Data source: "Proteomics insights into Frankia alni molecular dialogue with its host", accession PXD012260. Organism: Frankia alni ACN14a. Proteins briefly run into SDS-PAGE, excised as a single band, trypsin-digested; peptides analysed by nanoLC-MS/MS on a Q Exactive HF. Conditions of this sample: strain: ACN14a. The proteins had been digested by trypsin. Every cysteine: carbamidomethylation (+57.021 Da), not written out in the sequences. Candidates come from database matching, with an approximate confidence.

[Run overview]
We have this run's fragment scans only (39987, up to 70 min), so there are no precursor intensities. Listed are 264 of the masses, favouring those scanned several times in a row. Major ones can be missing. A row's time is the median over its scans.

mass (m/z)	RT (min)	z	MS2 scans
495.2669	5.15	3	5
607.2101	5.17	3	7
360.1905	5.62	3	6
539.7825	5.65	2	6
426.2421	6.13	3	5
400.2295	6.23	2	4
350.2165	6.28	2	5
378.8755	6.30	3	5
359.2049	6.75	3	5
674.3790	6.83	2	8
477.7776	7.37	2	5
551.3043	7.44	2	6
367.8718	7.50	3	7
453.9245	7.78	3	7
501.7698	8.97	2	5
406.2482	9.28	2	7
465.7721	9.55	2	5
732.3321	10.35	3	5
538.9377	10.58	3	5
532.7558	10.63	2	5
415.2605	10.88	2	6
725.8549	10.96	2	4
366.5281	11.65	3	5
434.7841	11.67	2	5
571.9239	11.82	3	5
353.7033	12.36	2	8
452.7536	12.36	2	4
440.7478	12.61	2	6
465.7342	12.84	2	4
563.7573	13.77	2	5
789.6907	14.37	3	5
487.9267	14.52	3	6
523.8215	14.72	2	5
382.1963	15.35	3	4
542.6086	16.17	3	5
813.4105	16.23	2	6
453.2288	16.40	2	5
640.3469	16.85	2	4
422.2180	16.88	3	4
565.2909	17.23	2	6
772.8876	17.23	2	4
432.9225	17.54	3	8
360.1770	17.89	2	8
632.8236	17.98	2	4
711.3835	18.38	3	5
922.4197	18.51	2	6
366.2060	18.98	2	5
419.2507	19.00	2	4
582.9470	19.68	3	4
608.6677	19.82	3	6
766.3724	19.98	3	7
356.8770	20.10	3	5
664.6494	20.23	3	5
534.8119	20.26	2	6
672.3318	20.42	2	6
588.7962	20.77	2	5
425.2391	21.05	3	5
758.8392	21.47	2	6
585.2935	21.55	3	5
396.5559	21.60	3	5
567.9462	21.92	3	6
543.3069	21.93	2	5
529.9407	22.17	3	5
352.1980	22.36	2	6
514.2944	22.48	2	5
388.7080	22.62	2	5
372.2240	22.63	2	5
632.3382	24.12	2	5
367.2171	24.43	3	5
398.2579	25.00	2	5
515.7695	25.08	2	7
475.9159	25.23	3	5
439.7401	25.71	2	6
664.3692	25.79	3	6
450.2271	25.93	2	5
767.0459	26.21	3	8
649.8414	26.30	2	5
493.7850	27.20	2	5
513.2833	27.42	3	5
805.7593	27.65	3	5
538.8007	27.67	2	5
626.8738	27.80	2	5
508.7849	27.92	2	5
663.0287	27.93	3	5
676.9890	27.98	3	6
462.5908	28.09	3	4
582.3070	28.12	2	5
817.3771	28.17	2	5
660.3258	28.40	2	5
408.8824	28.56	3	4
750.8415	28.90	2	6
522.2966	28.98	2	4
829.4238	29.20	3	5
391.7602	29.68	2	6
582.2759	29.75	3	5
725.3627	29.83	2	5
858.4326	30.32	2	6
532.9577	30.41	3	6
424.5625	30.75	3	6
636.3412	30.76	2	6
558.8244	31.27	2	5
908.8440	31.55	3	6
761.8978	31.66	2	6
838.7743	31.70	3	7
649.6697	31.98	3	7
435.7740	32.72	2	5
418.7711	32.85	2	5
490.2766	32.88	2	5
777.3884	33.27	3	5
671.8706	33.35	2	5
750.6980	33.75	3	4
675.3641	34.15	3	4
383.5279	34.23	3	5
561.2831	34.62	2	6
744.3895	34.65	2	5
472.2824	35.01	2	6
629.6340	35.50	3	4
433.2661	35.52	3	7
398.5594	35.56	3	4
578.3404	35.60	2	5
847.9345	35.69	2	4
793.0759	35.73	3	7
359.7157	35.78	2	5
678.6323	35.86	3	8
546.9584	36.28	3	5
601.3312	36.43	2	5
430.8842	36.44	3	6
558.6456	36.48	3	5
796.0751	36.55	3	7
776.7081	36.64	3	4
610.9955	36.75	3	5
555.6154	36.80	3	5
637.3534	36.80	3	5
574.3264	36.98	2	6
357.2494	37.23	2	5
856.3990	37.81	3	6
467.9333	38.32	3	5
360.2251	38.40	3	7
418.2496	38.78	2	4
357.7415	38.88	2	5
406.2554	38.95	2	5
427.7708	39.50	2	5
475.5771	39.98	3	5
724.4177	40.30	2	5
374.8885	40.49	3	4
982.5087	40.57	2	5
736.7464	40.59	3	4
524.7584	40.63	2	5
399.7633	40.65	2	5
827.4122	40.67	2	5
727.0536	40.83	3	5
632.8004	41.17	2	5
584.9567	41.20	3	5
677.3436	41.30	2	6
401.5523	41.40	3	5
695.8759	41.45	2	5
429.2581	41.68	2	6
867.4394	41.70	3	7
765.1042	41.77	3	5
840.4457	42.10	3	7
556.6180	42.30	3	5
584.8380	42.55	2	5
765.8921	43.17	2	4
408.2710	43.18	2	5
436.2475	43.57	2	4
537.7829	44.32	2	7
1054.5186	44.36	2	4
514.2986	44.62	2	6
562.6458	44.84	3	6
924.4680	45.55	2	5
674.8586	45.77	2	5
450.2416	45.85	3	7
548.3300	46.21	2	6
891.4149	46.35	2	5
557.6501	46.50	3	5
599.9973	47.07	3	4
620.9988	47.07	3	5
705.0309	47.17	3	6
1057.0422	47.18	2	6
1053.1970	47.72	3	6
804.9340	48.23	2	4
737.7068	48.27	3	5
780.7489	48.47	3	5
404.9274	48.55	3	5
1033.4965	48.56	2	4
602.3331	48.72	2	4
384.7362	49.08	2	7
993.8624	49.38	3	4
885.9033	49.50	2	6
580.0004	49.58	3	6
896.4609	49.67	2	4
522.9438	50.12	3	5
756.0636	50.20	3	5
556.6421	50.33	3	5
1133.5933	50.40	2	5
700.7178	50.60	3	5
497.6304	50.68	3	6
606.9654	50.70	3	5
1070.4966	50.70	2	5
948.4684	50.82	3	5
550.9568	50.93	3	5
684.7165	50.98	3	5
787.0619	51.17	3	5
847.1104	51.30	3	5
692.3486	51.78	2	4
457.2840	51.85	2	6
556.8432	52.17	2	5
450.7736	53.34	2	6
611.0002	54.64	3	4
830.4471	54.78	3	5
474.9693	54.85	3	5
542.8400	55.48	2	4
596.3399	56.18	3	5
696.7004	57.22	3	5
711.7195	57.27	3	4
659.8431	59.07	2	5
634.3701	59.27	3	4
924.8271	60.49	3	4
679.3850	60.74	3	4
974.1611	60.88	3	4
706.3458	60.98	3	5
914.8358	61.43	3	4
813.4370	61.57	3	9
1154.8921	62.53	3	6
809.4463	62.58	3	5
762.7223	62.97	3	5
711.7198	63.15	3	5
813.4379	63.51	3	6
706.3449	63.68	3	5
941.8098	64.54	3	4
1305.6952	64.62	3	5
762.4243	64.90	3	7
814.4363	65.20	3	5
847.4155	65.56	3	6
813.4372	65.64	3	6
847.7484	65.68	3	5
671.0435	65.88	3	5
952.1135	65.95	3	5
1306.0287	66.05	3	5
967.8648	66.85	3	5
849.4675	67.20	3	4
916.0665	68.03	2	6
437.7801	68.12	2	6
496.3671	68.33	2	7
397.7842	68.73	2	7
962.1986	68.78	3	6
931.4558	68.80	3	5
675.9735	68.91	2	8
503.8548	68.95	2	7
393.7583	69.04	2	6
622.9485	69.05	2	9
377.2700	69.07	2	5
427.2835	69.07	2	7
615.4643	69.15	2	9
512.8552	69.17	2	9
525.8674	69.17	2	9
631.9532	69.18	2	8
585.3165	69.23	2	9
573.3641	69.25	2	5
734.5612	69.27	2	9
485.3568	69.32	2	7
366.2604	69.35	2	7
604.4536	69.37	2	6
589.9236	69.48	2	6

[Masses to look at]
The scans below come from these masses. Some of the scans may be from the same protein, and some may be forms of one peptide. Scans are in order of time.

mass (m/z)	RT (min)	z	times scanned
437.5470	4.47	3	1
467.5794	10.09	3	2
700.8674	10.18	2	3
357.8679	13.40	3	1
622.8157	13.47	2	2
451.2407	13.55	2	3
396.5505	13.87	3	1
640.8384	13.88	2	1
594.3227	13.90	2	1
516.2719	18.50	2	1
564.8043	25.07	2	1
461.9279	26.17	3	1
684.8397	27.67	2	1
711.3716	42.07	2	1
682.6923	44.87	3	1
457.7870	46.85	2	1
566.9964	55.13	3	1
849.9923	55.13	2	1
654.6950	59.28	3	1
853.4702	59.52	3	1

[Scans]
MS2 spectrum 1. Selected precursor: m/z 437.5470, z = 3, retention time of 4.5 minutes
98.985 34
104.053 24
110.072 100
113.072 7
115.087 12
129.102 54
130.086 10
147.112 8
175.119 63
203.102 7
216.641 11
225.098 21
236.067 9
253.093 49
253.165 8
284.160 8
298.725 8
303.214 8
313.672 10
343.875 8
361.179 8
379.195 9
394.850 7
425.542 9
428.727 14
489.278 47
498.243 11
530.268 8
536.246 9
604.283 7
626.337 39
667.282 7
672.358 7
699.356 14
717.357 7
Proposed peptide: DHTTVMHADRK
Match probability: 0.99
From: Chromosomal replication initiator protein DnaA (dnaA, Q0RUQ4)
Assigned peaks:
Imm-M	104.053
Imm-H	110.072
y1-H2O+	129.102
y1-NH3+	130.086
y1+	147.112
internal TT	203.102
a2+	225.098
b2+	253.093
y2+	303.214
y5++	313.672
y6++	379.195
y7++	428.727
y4+	489.278
b5-H2O+	536.246
y5+	626.337
b6-H2O+	667.282

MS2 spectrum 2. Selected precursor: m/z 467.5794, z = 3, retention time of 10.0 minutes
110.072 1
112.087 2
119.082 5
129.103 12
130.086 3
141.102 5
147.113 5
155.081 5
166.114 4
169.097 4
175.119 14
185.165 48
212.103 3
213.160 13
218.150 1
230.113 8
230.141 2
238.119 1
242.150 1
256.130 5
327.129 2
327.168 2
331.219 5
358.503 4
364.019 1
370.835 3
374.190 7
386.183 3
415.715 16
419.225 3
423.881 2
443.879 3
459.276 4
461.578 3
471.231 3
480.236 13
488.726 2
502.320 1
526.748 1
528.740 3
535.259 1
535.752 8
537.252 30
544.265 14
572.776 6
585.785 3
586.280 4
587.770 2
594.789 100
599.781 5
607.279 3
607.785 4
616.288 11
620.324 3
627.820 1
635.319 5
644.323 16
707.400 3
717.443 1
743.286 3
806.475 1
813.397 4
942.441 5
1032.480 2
Proposed peptide: LVTQEGANEQRR
Match probability: 0.99
From: Band 7 domain-containing protein (FRAAL0512, Q0RTB4)
Assigned peaks:
Imm-R-NH3	112.087
y2++	166.114
y1+	175.119
a2+	185.165
internal TQ-H2O	212.103
b2+	213.160
internal TQ	230.113
y3++	230.141
y2+	331.219
y7++	415.715
y3+	459.276
parent-H2O+++	461.578
y8-H2O++	471.231
y8++	480.236
y9-H2O++	535.259
y9-NH3++	535.752
y9++	544.265
y10-H2O++	585.785
y10-NH3++	586.280
y10++	594.789
y11-H2O++	635.319
y11++	644.323

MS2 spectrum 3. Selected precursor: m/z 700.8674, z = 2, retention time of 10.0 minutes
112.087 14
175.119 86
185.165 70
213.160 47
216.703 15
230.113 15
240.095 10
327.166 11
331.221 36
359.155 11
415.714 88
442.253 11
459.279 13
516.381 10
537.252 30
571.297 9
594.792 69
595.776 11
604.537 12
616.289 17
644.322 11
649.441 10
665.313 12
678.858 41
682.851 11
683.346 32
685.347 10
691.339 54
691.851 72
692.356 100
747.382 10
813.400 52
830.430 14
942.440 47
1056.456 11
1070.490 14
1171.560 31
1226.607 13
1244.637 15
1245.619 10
The same neutral mass as scan 2, in a different charge state and at about the same time. The peaks in common include scan 2's b2+, y1+, y2+, y3+, y7++, y10++ and y11++.
Proposed peptide: LVTQEGANEQRR
Match probability: 0.99
From: Band 7 domain-containing protein (FRAAL0512, Q0RTB4)
Assigned peaks:
Imm-R-NH3	112.087
y1+	175.119
a2+	185.165
b2+	213.160
internal TQ	230.113
y2+	331.221
internal TQE	359.155
y7++	415.714
y3-NH3+	442.253
y3+	459.279
y4-NH3+	571.297
y10++	594.792
y11++	644.322
y5-NH3+	685.347
parent-H2O++	691.851
parent-NH3++	692.356
b8+	813.400
y7+	830.430
b9+	942.440
b10+	1070.490
y10-NH3+	1171.560
b11+	1226.607

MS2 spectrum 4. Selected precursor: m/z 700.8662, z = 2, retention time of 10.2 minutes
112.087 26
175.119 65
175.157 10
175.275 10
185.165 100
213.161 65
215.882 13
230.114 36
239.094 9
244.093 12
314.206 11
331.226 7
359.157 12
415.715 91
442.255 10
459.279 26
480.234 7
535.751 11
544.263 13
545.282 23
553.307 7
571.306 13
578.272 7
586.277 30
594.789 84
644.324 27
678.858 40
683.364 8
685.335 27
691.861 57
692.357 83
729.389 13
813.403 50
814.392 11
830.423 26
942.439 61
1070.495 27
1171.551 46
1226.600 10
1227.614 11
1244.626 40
The same neutral mass as scan 2, in a different charge state and at about the same time. The peaks in common include that scan's y1+, y2+, y3+, y7++, y8++, y9++, y10++ and y11++.
Proposed peptide: LVTQEGANEQRR
Match probability: 0.99
From: Band 7 domain-containing protein (FRAAL0512, Q0RTB4)
Assigned peaks:
Imm-R-NH3	112.087
y1+	175.119
a2+	185.165
b2+	213.161
internal TQ	230.114
internal NE	244.093
b3+	314.206
y2+	331.226
internal TQE	359.157
y7++	415.715
y3-NH3+	442.255
y3+	459.279
y8++	480.234
y9-NH3++	535.751
y9++	544.263
b5-H2O+	553.307
b5+	571.306
y10-NH3++	586.277
y10++	594.789
y11++	644.324
y5-NH3+	685.335
parent-H2O++	691.861
parent-NH3++	692.357
b8+	813.403
y7+	830.423
b9+	942.439
b10+	1070.495
y10-NH3+	1171.551
b11+	1226.600
b11+ M+1	1227.614

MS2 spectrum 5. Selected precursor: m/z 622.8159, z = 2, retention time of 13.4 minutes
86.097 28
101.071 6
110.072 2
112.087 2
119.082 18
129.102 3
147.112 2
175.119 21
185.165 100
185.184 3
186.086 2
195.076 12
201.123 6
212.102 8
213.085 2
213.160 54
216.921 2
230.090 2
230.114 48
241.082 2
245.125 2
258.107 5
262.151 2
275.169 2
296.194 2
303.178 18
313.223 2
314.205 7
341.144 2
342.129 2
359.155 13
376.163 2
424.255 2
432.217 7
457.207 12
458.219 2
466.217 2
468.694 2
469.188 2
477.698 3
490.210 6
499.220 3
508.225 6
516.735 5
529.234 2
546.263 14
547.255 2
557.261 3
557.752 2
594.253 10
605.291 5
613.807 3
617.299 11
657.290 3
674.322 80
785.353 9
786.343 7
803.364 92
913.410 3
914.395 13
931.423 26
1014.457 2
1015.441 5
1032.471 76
Against scan 2, the neutral mass is about 156.10 Da lighter. The peaks in common include scan 2's b2+ and y1+. Shifted by that mass, divided by the ion's charge: scan 2's y3+ to 303.178 (y2+ here), y9++ to 466.217 (y8++ here), y10++ to 516.735 (y9++ here).
Proposed peptide: LVTQEGANEQR
Match probability: 0.99
From: Band 7 domain-containing protein (FRAAL0512, Q0RTB4)
Assigned peaks:
Imm-L/I	86.097
Imm-Q	101.071
Imm-R-NH3	112.087
y1+	175.119
a2+	185.165
internal AN	186.086
internal VT	201.123
internal TQ-H2O	212.102
b2+	213.160
internal TQ	230.114
internal QE	258.107
b3-H2O+	296.194
y2+	303.178
b3+	314.205
internal TQE-H2O	341.144
internal TQE	359.155
b4-H2O+	424.255
y3+	432.217
y8-H2O++	457.207
y8++	466.217
y9-NH3++	508.225
y9++	516.735
y4-NH3+	529.234
y4+	546.263
parent-H2O++	613.807
y5+	617.299
y6-NH3+	657.290
y6+	674.322
y7-H2O+	785.353
y7-NH3+	786.343
y7+	803.364
y8-H2O+	913.410
y8-NH3+	914.395
y8+	931.423
y9-H2O+	1014.457
y9-NH3+	1015.441
y9+	1032.471

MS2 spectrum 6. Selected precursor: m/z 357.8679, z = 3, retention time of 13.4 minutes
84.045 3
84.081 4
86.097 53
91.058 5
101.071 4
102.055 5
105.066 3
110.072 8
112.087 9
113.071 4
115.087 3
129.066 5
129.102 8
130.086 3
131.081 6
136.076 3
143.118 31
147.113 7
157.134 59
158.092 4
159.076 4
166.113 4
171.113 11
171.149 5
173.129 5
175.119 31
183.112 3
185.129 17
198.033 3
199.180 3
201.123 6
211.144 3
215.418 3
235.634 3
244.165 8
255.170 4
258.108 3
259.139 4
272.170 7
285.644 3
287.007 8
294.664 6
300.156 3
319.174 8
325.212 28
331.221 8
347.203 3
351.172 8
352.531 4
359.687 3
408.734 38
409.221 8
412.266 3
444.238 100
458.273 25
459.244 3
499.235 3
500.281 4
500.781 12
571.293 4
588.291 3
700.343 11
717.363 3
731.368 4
Proposed peptide: ALAVEQERR
Match probability: 0.99
From: Band 7 domain-containing protein (FRAAL0512, Q0RTB4)
Assigned peaks:
Imm-E-H2O	84.045
Imm-L/I	86.097
Imm-Q	101.071
Imm-E	102.055
Imm-R-NH3	112.087
internal AV-CO	143.118
a2+	157.134
y1-NH3+	158.092
y2++	166.113
internal AV	171.113
y1+	175.119
b2+	185.129
internal EQ	258.108
y4++	294.664
internal AVE	300.156
y2+	331.221
y7++	444.238
y8++	500.781
y4-NH3+	571.293
y5-NH3+	700.343
y5+	717.363

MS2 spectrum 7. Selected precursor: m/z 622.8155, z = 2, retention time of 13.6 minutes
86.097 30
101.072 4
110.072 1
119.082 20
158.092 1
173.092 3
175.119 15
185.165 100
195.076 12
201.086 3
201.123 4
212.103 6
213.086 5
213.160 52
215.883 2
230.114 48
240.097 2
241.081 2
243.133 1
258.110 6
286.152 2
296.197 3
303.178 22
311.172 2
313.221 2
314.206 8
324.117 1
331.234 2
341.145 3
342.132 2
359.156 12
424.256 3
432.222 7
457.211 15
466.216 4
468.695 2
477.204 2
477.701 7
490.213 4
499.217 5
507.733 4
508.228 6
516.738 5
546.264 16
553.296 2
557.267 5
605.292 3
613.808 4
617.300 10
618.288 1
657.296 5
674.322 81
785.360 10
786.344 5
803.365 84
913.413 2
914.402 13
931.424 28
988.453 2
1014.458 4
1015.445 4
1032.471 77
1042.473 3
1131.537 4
Same precursor as scan 5 and at about the same time. Shared peaks include that scan's y4+, y5+, y6+, y7+, y8+, y8++, y9+ and y9++.
Proposed peptide: LVTQEGANEQR
Match probability: 0.99
From: Band 7 domain-containing protein (FRAAL0512, Q0RTB4)
Assigned peaks:
Imm-L/I	86.097
Imm-Q	101.072
y1-NH3+	158.092
y1+	175.119
a2+	185.165
internal VT	201.123
internal TQ-H2O	212.103
b2+	213.160
internal TQ	230.114
internal QE-H2O	240.097
internal QE	258.110
y2-NH3+	286.152
b3-H2O+	296.197
y2+	303.178
b3+	314.206
internal TQE-H2O	341.145
internal TQE	359.156
b4-H2O+	424.256
y3+	432.222
y8-H2O++	457.211
y8++	466.216
y9-H2O++	507.733
y9-NH3++	508.228
y9++	516.738
y4+	546.264
b5-H2O+	553.296
y10-H2O++	557.267
parent-H2O++	613.808
y5+	617.300
y6-NH3+	657.296
y6+	674.322
y7-H2O+	785.360
y7-NH3+	786.344
y7+	803.365
y8-H2O+	913.413
y8-NH3+	914.402
y8+	931.424
y9-H2O+	1014.458
y9-NH3+	1015.445
y9+	1032.471
y10+	1131.537

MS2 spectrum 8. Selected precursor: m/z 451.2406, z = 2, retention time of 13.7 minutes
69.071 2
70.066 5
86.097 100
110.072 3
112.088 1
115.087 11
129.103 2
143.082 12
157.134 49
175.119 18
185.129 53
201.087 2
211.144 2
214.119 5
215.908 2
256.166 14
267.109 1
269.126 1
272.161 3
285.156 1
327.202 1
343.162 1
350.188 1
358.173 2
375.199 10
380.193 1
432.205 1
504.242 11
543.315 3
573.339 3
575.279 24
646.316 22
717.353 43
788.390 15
Proposed peptide: IAAAAEAER
Match probability: 0.99
From: Band 7 domain-containing protein (FRAAL0512, Q0RTB4)
Assigned peaks:
Imm-L/I	86.097
Imm-R-NH3	112.088
internal AA-CO	115.087
internal AA	143.082
a2+	157.134
y1+	175.119
b2+	185.129
internal AE	201.087
internal AAA	214.119
b3+	256.166
internal AAAA	285.156
b4+	327.202
internal AAAE	343.162
y3-NH3+	358.173
y3+	375.199
y4+	504.242
y5+	575.279
y6+	646.316
y7+	717.353
y8+	788.390

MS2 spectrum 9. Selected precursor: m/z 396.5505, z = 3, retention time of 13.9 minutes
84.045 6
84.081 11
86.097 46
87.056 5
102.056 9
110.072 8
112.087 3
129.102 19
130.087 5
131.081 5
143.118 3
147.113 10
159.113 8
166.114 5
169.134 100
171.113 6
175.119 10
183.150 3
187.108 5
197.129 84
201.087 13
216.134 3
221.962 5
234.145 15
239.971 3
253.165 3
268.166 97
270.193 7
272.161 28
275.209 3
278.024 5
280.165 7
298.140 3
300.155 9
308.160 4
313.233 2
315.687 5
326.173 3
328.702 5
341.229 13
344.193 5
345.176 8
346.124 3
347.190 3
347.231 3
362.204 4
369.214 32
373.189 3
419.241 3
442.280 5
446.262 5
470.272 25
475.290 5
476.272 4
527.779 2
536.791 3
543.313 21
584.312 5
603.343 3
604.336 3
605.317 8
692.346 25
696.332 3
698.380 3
Proposed peptide: RIAENELQSK
Match probability: 0.99
From: Band 7 domain-containing protein (FRAAL0512, Q0RTB4)
Assigned peaks:
Imm-E-H2O	84.045
Imm-K-NH3	84.081
Imm-L/I	86.097
Imm-N	87.056
Imm-E	102.056
Imm-R-NH3	112.087
y1-H2O+	129.102
y1-NH3+	130.087
y1+	147.113
y2-H2O+	216.134
y2+	234.145
b2-NH3+	253.165
b2+	270.193
a3+	313.233
b3+	341.229
y3-H2O+	344.193
y3-NH3+	345.176
y3+	362.204
a4+	442.280
b4+	470.272
y4+	475.290
b5+	584.312
y5+	604.336
b6-NH3+	696.332

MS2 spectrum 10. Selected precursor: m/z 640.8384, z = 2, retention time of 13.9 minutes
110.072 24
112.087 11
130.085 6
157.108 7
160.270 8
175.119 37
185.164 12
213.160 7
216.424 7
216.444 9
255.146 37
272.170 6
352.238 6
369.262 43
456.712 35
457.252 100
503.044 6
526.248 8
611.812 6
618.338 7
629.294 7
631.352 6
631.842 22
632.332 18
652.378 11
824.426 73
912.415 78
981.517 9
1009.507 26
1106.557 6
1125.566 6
Proposed peptide: IVRPGEGDGGAPR
Match probability: 0.99
From: Chromosomal replication initiator protein DnaA (dnaA, Q0RUQ4)
Assigned peaks:
Imm-R-NH3	112.087
y1-H2O+	157.108
y1+	175.119
a2+	185.164
b2+	213.160
y2-NH3+	255.146
y2+	272.170
b3-NH3+	352.238
b3+	369.262
y10++	456.712
y5+	457.252
y11-NH3++	526.248
y7+	629.294
parent-NH3++	632.332
b6+	652.378
b8+	824.426
y10+	912.415
a11+	981.517
b11+	1009.507
b12+	1106.557

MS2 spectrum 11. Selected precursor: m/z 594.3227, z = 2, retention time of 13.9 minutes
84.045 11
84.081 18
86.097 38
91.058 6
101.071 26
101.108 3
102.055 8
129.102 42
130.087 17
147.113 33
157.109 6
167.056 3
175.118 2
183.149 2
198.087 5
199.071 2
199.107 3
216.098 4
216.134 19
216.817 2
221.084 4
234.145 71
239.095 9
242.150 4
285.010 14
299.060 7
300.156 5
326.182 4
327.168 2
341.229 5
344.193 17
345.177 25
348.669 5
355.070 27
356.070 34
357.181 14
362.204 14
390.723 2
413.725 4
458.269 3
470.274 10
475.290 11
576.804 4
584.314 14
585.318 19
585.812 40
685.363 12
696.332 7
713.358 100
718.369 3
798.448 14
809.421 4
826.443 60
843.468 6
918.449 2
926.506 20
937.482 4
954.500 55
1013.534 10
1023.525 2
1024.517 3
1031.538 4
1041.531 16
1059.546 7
Same neutral mass as scan 9, in a different charge state and at about the same time. Shared peaks include that scan's b3+, b4+, b5+, y1+, y2+, y3+ and y4+.
Proposed peptide: RIAENELQSK
Match probability: 0.99
From: Band 7 domain-containing protein (FRAAL0512, Q0RTB4)
Assigned peaks:
Imm-E-H2O	84.045
Imm-K-NH3	84.081
Imm-L/I	86.097
Imm-Q	101.071
Imm-K	101.108
Imm-E	102.055
y1-H2O+	129.102
y1-NH3+	130.087
y1+	147.113
internal QS-H2O	198.087
internal QS	216.098
y2-H2O+	216.134
y2+	234.145
internal LQ	242.150
b3+	341.229
y3-H2O+	344.193
y3-NH3+	345.177
b6-NH3++	348.669
b6++	357.181
y3+	362.204
b7++	413.725
b4+	470.274
y4+	475.290
b5+	584.314
parent-H2O++	585.318
parent-NH3++	585.812
a6+	685.363
b6-NH3+	696.332
b6+	713.358
y6+	718.369
a7+	798.448
b7-NH3+	809.421
b7+	826.443
y8+	918.449
a8+	926.506
b8-NH3+	937.482
b8+	954.500
y9-H2O+	1013.534
b9-H2O+	1023.525
y9+	1031.538
b9+	1041.531

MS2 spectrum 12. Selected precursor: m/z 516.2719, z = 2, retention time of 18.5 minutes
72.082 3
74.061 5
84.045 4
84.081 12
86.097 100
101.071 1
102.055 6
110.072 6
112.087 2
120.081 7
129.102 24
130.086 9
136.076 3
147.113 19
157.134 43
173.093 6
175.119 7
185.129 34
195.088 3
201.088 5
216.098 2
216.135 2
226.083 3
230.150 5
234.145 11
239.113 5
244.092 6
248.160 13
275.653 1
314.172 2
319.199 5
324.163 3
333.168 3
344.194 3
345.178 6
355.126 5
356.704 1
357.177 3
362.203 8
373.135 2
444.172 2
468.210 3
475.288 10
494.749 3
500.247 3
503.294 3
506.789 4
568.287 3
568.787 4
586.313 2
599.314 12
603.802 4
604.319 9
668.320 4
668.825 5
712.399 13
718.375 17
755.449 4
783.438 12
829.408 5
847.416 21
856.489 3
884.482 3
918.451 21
Compared with scan 9, the neutral mass is about 156.10 Da lighter. Recurring here: scan 9's y1+, y2+, y3+ and y4+. Shifted by that mass: scan 9's b3+ to 185.129 (b2+ here), b4+ to 314.172 (b3+ here).
Proposed peptide: IAENELQSK
Match probability: 0.99
From: Band 7 domain-containing protein (FRAAL0512, Q0RTB4)
Assigned peaks:
Imm-E-H2O	84.045
Imm-K-NH3	84.081
Imm-L/I	86.097
Imm-Q	101.071
Imm-E	102.055
y1-H2O+	129.102
y1-NH3+	130.086
y1+	147.113
a2+	157.134
internal AE-CO	173.093
b2+	185.129
internal AE	201.088
internal QS	216.098
y2-H2O+	216.135
internal EN-H2O	226.083
y2+	234.145
internal EN	244.092
b3+	314.172
y3-H2O+	344.194
y3-NH3+	345.178
internal ENE-H2O	355.126
internal NEL	357.177
y3+	362.203
internal ENE	373.135
internal AENE	444.172
y4+	475.288
y6+	718.375
y7-H2O+	829.408
y7+	847.416
y8+	918.451

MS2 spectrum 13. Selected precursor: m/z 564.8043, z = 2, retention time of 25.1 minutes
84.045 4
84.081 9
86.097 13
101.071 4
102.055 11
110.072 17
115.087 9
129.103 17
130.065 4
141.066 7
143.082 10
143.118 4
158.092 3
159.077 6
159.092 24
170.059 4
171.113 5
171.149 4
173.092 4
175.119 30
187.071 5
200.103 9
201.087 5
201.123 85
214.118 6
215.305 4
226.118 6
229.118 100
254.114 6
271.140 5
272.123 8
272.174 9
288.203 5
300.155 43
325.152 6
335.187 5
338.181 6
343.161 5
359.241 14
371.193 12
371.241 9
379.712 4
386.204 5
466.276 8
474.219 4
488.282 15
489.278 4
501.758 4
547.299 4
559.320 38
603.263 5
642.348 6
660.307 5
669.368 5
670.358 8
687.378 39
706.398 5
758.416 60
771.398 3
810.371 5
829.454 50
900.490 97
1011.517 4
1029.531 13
Proposed peptide: VEAAAQAEALR
Match probability: 0.99
From: Band 7 domain-containing protein (FRAAL0512, Q0RTB4)
Assigned peaks:
Imm-E-H2O	84.045
Imm-L/I	86.097
Imm-Q	101.071
Imm-E	102.055
internal AA-CO	115.087
internal AA	143.082
y1-NH3+	158.092
internal EA-CO	173.092
y1+	175.119
internal AQ	200.103
internal EA	201.087
a2+	201.123
internal AAA	214.118
b2+	229.118
internal EAA-H2O	254.114
internal AAQ	271.140
internal EAA	272.123
y2+	288.203
b3+	300.155
y6-H2O++	335.187
internal EAAA	343.161
y3+	359.241
b4+	371.193
y7++	379.712
y4+	488.282
y5+	559.320
y6-H2O+	669.368
y6-NH3+	670.358
y6+	687.378
y7+	758.416
y8+	829.454
y9+	900.490
y10-H2O+	1011.517
y10+	1029.531

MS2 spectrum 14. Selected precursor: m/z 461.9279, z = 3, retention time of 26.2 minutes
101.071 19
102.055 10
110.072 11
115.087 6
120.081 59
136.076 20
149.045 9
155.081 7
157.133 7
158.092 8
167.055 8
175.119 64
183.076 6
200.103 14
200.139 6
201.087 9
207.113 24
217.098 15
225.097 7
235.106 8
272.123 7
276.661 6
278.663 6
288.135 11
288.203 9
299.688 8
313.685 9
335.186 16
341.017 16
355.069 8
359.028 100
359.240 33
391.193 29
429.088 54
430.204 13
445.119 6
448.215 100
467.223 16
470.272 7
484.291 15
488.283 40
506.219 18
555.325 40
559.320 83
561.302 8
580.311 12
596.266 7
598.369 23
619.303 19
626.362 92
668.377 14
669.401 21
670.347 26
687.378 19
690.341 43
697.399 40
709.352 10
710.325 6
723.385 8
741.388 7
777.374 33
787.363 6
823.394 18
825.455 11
Against scan 13, this peptide measures about 255.17 Da heavier. Recurring here: scan 13's y1+, y2+, y3+, y4+, y5+ and y6+. Shifted by that mass: that scan's b2+ to 484.291 (b4+ here), b3+ to 555.325 (b5+ here), b4+ to 626.362 (b6+ here).
Proposed peptide: VRVEAAAQAEALR
Match probability: 0.99
From: Band 7 domain-containing protein (FRAAL0512, Q0RTB4)
Assigned peaks:
Imm-Q	101.071
Imm-E	102.055
b2-NH3++	120.081
y1-NH3+	158.092
y1+	175.119
internal EA-H2O	183.076
internal AQ	200.103
internal EA	201.087
internal EAA	272.123
y2+	288.203
b6++	313.685
y6-H2O++	335.186
y3+	359.240
y4-H2O+	470.272
b4+	484.291
y4+	488.283
b5+	555.325
y5+	559.320
a6+	598.369
b6+	626.362
a7+	669.401
y6-NH3+	670.347
y6+	687.378
b7+	697.399
y7-NH3+	741.388
b8+	825.455

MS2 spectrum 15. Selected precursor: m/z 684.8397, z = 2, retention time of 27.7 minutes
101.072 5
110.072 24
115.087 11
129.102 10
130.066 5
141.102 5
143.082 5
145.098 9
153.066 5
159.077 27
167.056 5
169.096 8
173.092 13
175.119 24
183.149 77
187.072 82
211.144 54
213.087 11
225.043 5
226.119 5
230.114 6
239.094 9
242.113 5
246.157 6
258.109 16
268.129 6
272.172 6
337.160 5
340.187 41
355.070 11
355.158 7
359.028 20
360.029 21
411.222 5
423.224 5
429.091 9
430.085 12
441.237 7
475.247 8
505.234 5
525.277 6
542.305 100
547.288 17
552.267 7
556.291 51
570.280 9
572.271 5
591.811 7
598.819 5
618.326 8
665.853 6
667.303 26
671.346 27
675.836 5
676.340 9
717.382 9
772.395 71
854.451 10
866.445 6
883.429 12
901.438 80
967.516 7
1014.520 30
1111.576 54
Proposed peptide: DAAPLETEPAQAR
Match probability: 0.99
From: Chromosomal replication initiator protein DnaA (dnaA, Q0RUQ4)
Assigned peaks:
Imm-Q	101.072
internal AA-CO	115.087
internal AP-CO	141.102
internal AA	143.082
a2+	159.077
internal AP	169.096
y1+	175.119
internal PL-CO	183.149
b2+	187.072
internal PL	211.144
a3+	230.114
y2+	246.157
b3+	258.109
internal PLE	340.187
b4+	355.158
internal APLE	411.222
internal PLET	441.237
y5-NH3+	525.277
y5+	542.305
y10-H2O++	547.288
y10++	556.291
internal PLETE	570.280
y11++	591.811
y12-H2O++	618.326
y6+	671.346
parent-H2O++	675.836
y7+	772.395
y8-H2O+	883.429
y8+	901.438
y9+	1014.520
y10+	1111.576

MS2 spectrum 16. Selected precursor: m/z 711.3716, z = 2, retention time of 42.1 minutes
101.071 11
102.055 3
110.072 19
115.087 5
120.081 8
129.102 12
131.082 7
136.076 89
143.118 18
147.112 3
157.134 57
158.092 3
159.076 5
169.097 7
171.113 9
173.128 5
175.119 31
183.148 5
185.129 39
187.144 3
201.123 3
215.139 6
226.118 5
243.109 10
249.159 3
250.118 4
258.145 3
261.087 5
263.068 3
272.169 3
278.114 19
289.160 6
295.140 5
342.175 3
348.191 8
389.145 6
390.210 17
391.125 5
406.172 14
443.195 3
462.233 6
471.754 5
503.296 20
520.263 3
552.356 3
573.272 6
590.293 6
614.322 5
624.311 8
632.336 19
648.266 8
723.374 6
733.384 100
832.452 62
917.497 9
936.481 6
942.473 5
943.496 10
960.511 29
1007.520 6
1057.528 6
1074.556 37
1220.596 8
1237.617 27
Proposed peptide: AIYNQVTELTNR
Match probability: 0.99
From: Chromosomal replication initiator protein DnaA (dnaA, Q0RUQ4)
Assigned peaks:
Imm-Q	101.071
Imm-E	102.055
Imm-Y	136.076
a2+	157.134
y1-NH3+	158.092
internal VT-CO	173.128
y1+	175.119
b2+	185.129
internal LT-CO	187.144
internal VT	201.123
internal LT	215.139
internal NQ	243.109
internal YN-CO	250.118
internal YN	278.114
y2+	289.160
internal NQV	342.175
b3+	348.191
y3+	390.210
internal YNQ	406.172
b4+	462.233
y8-H2O++	471.754
y4+	503.296
b5-NH3+	573.272
b5+	590.293
y5-H2O+	614.322
y5+	632.336
y6+	733.384
y7+	832.452
y8+	960.511
y9-NH3+	1057.528
y9+	1074.556
y10-NH3+	1220.596
y10+	1237.617

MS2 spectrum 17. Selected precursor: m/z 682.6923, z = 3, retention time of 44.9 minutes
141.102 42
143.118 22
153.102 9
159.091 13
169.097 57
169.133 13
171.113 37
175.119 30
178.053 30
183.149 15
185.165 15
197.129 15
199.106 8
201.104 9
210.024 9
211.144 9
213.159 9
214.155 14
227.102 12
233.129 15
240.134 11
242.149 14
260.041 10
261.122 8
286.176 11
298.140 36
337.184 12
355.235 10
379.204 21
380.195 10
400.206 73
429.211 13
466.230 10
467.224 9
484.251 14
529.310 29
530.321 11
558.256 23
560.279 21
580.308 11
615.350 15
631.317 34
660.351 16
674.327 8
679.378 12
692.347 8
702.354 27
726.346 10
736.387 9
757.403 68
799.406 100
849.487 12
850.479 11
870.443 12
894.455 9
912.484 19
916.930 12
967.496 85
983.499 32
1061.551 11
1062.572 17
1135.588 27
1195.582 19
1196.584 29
Proposed peptide: VAVTVEHLPDPEPMSGPIR as its M+2 isotope
Match probability: 0.90
From: Chromosomal replication initiator protein DnaA (dnaA, Q0RUQ4)
Assigned peaks:
a2+	143.118
b2-H2O+	153.102
b2+	171.113
y1+	175.119
y7++	379.204
internal EHL	380.195
internal TVEH	467.224
y5+	529.310
y6+	660.351
y7+	757.403
b8+	849.487
y9+	983.499
y11+	1195.582
y11+ M+1	1196.584

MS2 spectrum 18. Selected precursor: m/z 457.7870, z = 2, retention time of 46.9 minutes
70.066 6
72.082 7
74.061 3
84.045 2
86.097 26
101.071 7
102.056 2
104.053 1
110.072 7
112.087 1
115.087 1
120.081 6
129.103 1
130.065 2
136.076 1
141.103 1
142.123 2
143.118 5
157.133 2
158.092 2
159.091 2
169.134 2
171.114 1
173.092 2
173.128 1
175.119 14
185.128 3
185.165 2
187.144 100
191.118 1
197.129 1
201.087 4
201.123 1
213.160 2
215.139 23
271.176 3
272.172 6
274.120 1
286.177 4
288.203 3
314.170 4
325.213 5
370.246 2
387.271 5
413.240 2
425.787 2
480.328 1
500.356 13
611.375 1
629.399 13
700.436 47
Proposed peptide: TLAEIVLR
Match probability: 0.99
From: Chromosomal replication initiator protein DnaA (dnaA, Q0RUQ4)
Assigned peaks:
Imm-V	72.082
a1+	74.061
Imm-E-H2O	84.045
Imm-L/I	86.097
Imm-E	102.056
Imm-R-NH3	112.087
internal LA-CO	157.133
y1-NH3+	158.092
internal AE-CO	173.092
y1+	175.119
internal LA	185.128
internal IV-CO	185.165
a2+	187.144
b2-H2O+	197.129
internal AE	201.087
internal IV	213.160
b2+	215.139
y2-NH3+	271.176
b3+	286.177
y2+	288.203
internal LAE	314.170
y3-NH3+	370.246
y3+	387.271
internal AEIV	413.240
y4+	500.356
y5+	629.399
y6+	700.436

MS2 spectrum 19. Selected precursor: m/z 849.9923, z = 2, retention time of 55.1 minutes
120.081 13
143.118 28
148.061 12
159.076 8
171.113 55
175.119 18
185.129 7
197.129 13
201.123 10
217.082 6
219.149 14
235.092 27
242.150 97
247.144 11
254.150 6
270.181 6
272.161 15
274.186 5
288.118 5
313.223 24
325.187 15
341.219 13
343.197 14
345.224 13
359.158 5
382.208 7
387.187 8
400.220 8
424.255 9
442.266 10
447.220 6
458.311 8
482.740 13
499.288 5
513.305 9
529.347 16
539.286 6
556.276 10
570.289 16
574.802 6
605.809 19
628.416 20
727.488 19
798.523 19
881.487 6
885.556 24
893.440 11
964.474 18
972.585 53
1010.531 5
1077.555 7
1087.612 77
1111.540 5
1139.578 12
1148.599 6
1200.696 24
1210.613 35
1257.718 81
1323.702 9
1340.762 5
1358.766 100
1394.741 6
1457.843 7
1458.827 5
Proposed peptide: VAAVTGLDSSAVVALAVR
Match probability: 0.99
From: Band 7 domain-containing protein (FRAAL0512, Q0RTB4)
Assigned peaks:
a2+	143.118
internal TG	159.076
b2+	171.113
y1+	175.119
internal AL	185.129
internal VT	201.123
b3+	242.150
internal AVT-H2O	254.150
internal AVV	270.181
internal AVT	272.161
y2+	274.186
a4+	313.223
b4+	341.219
internal AAVT	343.197
y3+	345.224
internal TGLD	387.187
b5-H2O+	424.255
b5+	442.266
y4+	458.311
b6+	499.288
y5+	529.347
y6+	628.416
y7+	727.488
y8+	798.523
y9+	885.556
y10+	972.585
y11+	1087.612
y12+	1200.696
y13+	1257.718
y14-H2O+	1340.762
y14+	1358.766
y15+	1457.843
Apparently also in the isolation window: VFPIHSSIEEALAASE (2+, m/z 850.43): y1+ 148.061, y2+ 235.092, b2+ 247.144, b8+ 881.487, b9+ 1010.531, b10+ 1139.578, b11+ 1210.613, b12+ 1323.702, b13+ 1394.741

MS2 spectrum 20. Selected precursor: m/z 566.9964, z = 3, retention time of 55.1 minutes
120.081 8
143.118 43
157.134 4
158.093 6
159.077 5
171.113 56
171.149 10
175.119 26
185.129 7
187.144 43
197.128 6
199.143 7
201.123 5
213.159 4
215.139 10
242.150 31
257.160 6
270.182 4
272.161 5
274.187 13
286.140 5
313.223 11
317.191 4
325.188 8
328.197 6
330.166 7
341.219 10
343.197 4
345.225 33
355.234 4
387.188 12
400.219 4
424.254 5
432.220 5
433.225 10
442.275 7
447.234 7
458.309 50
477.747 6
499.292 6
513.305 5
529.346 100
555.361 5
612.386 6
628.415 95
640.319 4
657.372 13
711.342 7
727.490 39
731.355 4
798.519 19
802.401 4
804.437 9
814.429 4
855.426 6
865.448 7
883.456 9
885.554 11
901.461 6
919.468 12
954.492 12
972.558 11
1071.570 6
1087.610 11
The same neutral mass as scan 19, at another charge and at about the same time. The peaks in common include scan 19's y3+, y4+, y5+, y6+, y7+, y8+, y9+ and y11+.
Proposed peptide: VAAVTGLDSSAVVALAVR
Match probability: 0.99
From: Band 7 domain-containing protein (FRAAL0512, Q0RTB4)
Assigned peaks:
a2+	143.118
internal AL-CO	157.134
y1-NH3+	158.093
internal TG	159.077
b2+	171.113
internal VV-CO	171.149
y1+	175.119
internal AL	185.129
internal VV	199.143
internal VT	201.123
b3+	242.150
y2-NH3+	257.160
internal AVV	270.182
internal AVT	272.161
y2+	274.187
internal GLD	286.140
a4+	313.223
y3-NH3+	328.197
b4+	341.219
internal AAVT	343.197
y3+	345.225
internal VALA	355.234
internal TGLD	387.188
b5-H2O+	424.254
y4+	458.309
b6+	499.292
y5+	529.346
y6+	628.415
y7+	727.490
y8+	798.519
b9+	814.429
b10-H2O+	883.456
y9+	885.554
b10+	901.461
b11-H2O+	954.492
b12+	1071.570
y11+	1087.610

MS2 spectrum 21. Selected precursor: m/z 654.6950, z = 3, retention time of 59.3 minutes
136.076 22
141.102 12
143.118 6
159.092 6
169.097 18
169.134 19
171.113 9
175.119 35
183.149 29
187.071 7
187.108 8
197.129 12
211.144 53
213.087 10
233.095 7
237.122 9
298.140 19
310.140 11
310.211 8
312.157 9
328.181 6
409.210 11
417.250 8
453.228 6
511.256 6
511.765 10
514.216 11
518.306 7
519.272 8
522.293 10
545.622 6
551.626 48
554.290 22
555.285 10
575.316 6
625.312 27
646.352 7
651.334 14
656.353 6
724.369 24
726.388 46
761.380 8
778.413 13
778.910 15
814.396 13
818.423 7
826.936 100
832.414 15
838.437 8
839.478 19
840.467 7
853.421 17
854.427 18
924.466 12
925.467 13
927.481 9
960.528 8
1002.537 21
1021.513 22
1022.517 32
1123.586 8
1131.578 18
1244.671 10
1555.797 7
Proposed peptide: LPVPPDVLEYIATHIER
Match probability: 0.99
From: Chromosomal replication initiator protein DnaA (dnaA, Q0RUQ4)
Assigned peaks:
Imm-Y	136.076
internal PV-CO	169.134
y1+	175.119
a2+	183.149
internal PV	197.129
b2+	211.144
internal PD	213.087
internal PPD	310.140
b3+	310.211
internal PDV	312.157
y5++	328.181
internal VPPD	409.210
y3+	417.250
internal PPDVL	522.293
y14+++	551.626
internal PPDVLE	651.334
y6+	726.388
y13++	778.413
y13++ M+1	778.910
y14-NH3++	818.423
y14++	826.936
y7+	839.478
b9+	960.528
y8+	1002.537
b10+	1123.586
y9+	1131.578
y10+	1244.671
y13+	1555.797

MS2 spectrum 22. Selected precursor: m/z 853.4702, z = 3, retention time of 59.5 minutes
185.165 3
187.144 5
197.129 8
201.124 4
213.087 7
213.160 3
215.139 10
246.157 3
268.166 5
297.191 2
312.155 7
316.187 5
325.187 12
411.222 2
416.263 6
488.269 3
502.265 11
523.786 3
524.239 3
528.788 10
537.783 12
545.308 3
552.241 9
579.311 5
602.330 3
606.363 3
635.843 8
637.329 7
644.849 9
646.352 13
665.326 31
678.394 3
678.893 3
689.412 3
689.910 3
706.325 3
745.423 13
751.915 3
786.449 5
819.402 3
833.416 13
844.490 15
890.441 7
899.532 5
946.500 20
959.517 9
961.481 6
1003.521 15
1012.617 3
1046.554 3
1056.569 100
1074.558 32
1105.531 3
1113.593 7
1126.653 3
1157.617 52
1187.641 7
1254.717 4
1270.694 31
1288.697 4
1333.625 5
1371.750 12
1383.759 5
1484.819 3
Proposed peptide: DLADHLPAIGALTITPDVVTEAVAR
Match probability: 0.90
From: Band 7 domain-containing protein (FRAAL0512, Q0RTB4)
Assigned peaks:
internal LT-CO	187.144
internal LT-H2O	197.129
a2+	201.124
internal PD	213.087
internal LT	215.139
y2+	246.157
internal PDV	312.155
internal TIT	316.187
internal PDVV	411.222
y4+	416.263
b10++	502.265
y10++	528.788
b11++	537.783
y5+	545.308
b5+	552.241
y11++	579.311
a6+	637.329
b13++	644.849
y6+	646.352
b6+	665.326
y7+	745.423
b15++	751.915
b8+	833.416
y8+	844.490
b9+	946.500
y9+	959.517
b10+	1003.521
y10+	1056.569
b11+	1074.558
y11+	1157.617
b12+	1187.641
y12+	1270.694
b13+	1288.697
y13+	1371.750
b14-H2O+	1383.759

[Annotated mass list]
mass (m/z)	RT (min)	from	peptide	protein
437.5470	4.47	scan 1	DHTTVMHADRK	dnaA
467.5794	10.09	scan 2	LVTQEGANEQRR	Band 7 domain-containing protein (Q0RTB4)
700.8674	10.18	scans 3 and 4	LVTQEGANEQRR	Band 7 domain-containing protein (Q0RTB4)
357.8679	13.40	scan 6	ALAVEQERR	Band 7 domain-containing protein (Q0RTB4)
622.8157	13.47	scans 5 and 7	LVTQEGANEQR	Band 7 domain-containing protein (Q0RTB4)
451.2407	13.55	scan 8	IAAAAEAER	Band 7 domain-containing protein (Q0RTB4)
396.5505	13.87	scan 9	RIAENELQSK	Band 7 domain-containing protein (Q0RTB4)
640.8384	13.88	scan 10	IVRPGEGDGGAPR	dnaA
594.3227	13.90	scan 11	RIAENELQSK	Band 7 domain-containing protein (Q0RTB4)
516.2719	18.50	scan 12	IAENELQSK	Band 7 domain-containing protein (Q0RTB4)
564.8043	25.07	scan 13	VEAAAQAEALR	Band 7 domain-containing protein (Q0RTB4)
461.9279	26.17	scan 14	VRVEAAAQAEALR	Band 7 domain-containing protein (Q0RTB4)
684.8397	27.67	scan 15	DAAPLETEPAQAR	dnaA
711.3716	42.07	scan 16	AIYNQVTELTNR	dnaA
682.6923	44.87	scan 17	VAVTVEHLPDPEPMSGPIR as its M+2 isotope	dnaA
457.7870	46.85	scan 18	TLAEIVLR	dnaA
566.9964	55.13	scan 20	VAAVTGLDSSAVVALAVR	Band 7 domain-containing protein (Q0RTB4)
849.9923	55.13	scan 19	VAAVTGLDSSAVVALAVR	Band 7 domain-containing protein (Q0RTB4)
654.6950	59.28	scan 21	LPVPPDVLEYIATHIER	dnaA
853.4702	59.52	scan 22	DLADHLPAIGALTITPDVVTEAVAR	Band 7 domain-containing protein (Q0RTB4)

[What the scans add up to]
- Scans 1, 10, 15, 16, 17, 18 and 21: 7 peptides of Chromosomal replication initiator protein DnaA (dnaA, Q0RUQ4). These scans cover residues 96-127, 180-192, 376-392, 418-425, 495-505 and 515-526 of its 534 residues.
- Scans 2, 3, 4, 5, 6, 7, 8, 9, 11, 12, 13, 14, 19, 20 and 22: 10 peptides of Band 7 domain-containing protein (FRAAL0512, Q0RTB4). These scans cover residues 202-219, 229-240, 250-258, 270-282 and 296-338 of its 346 residues.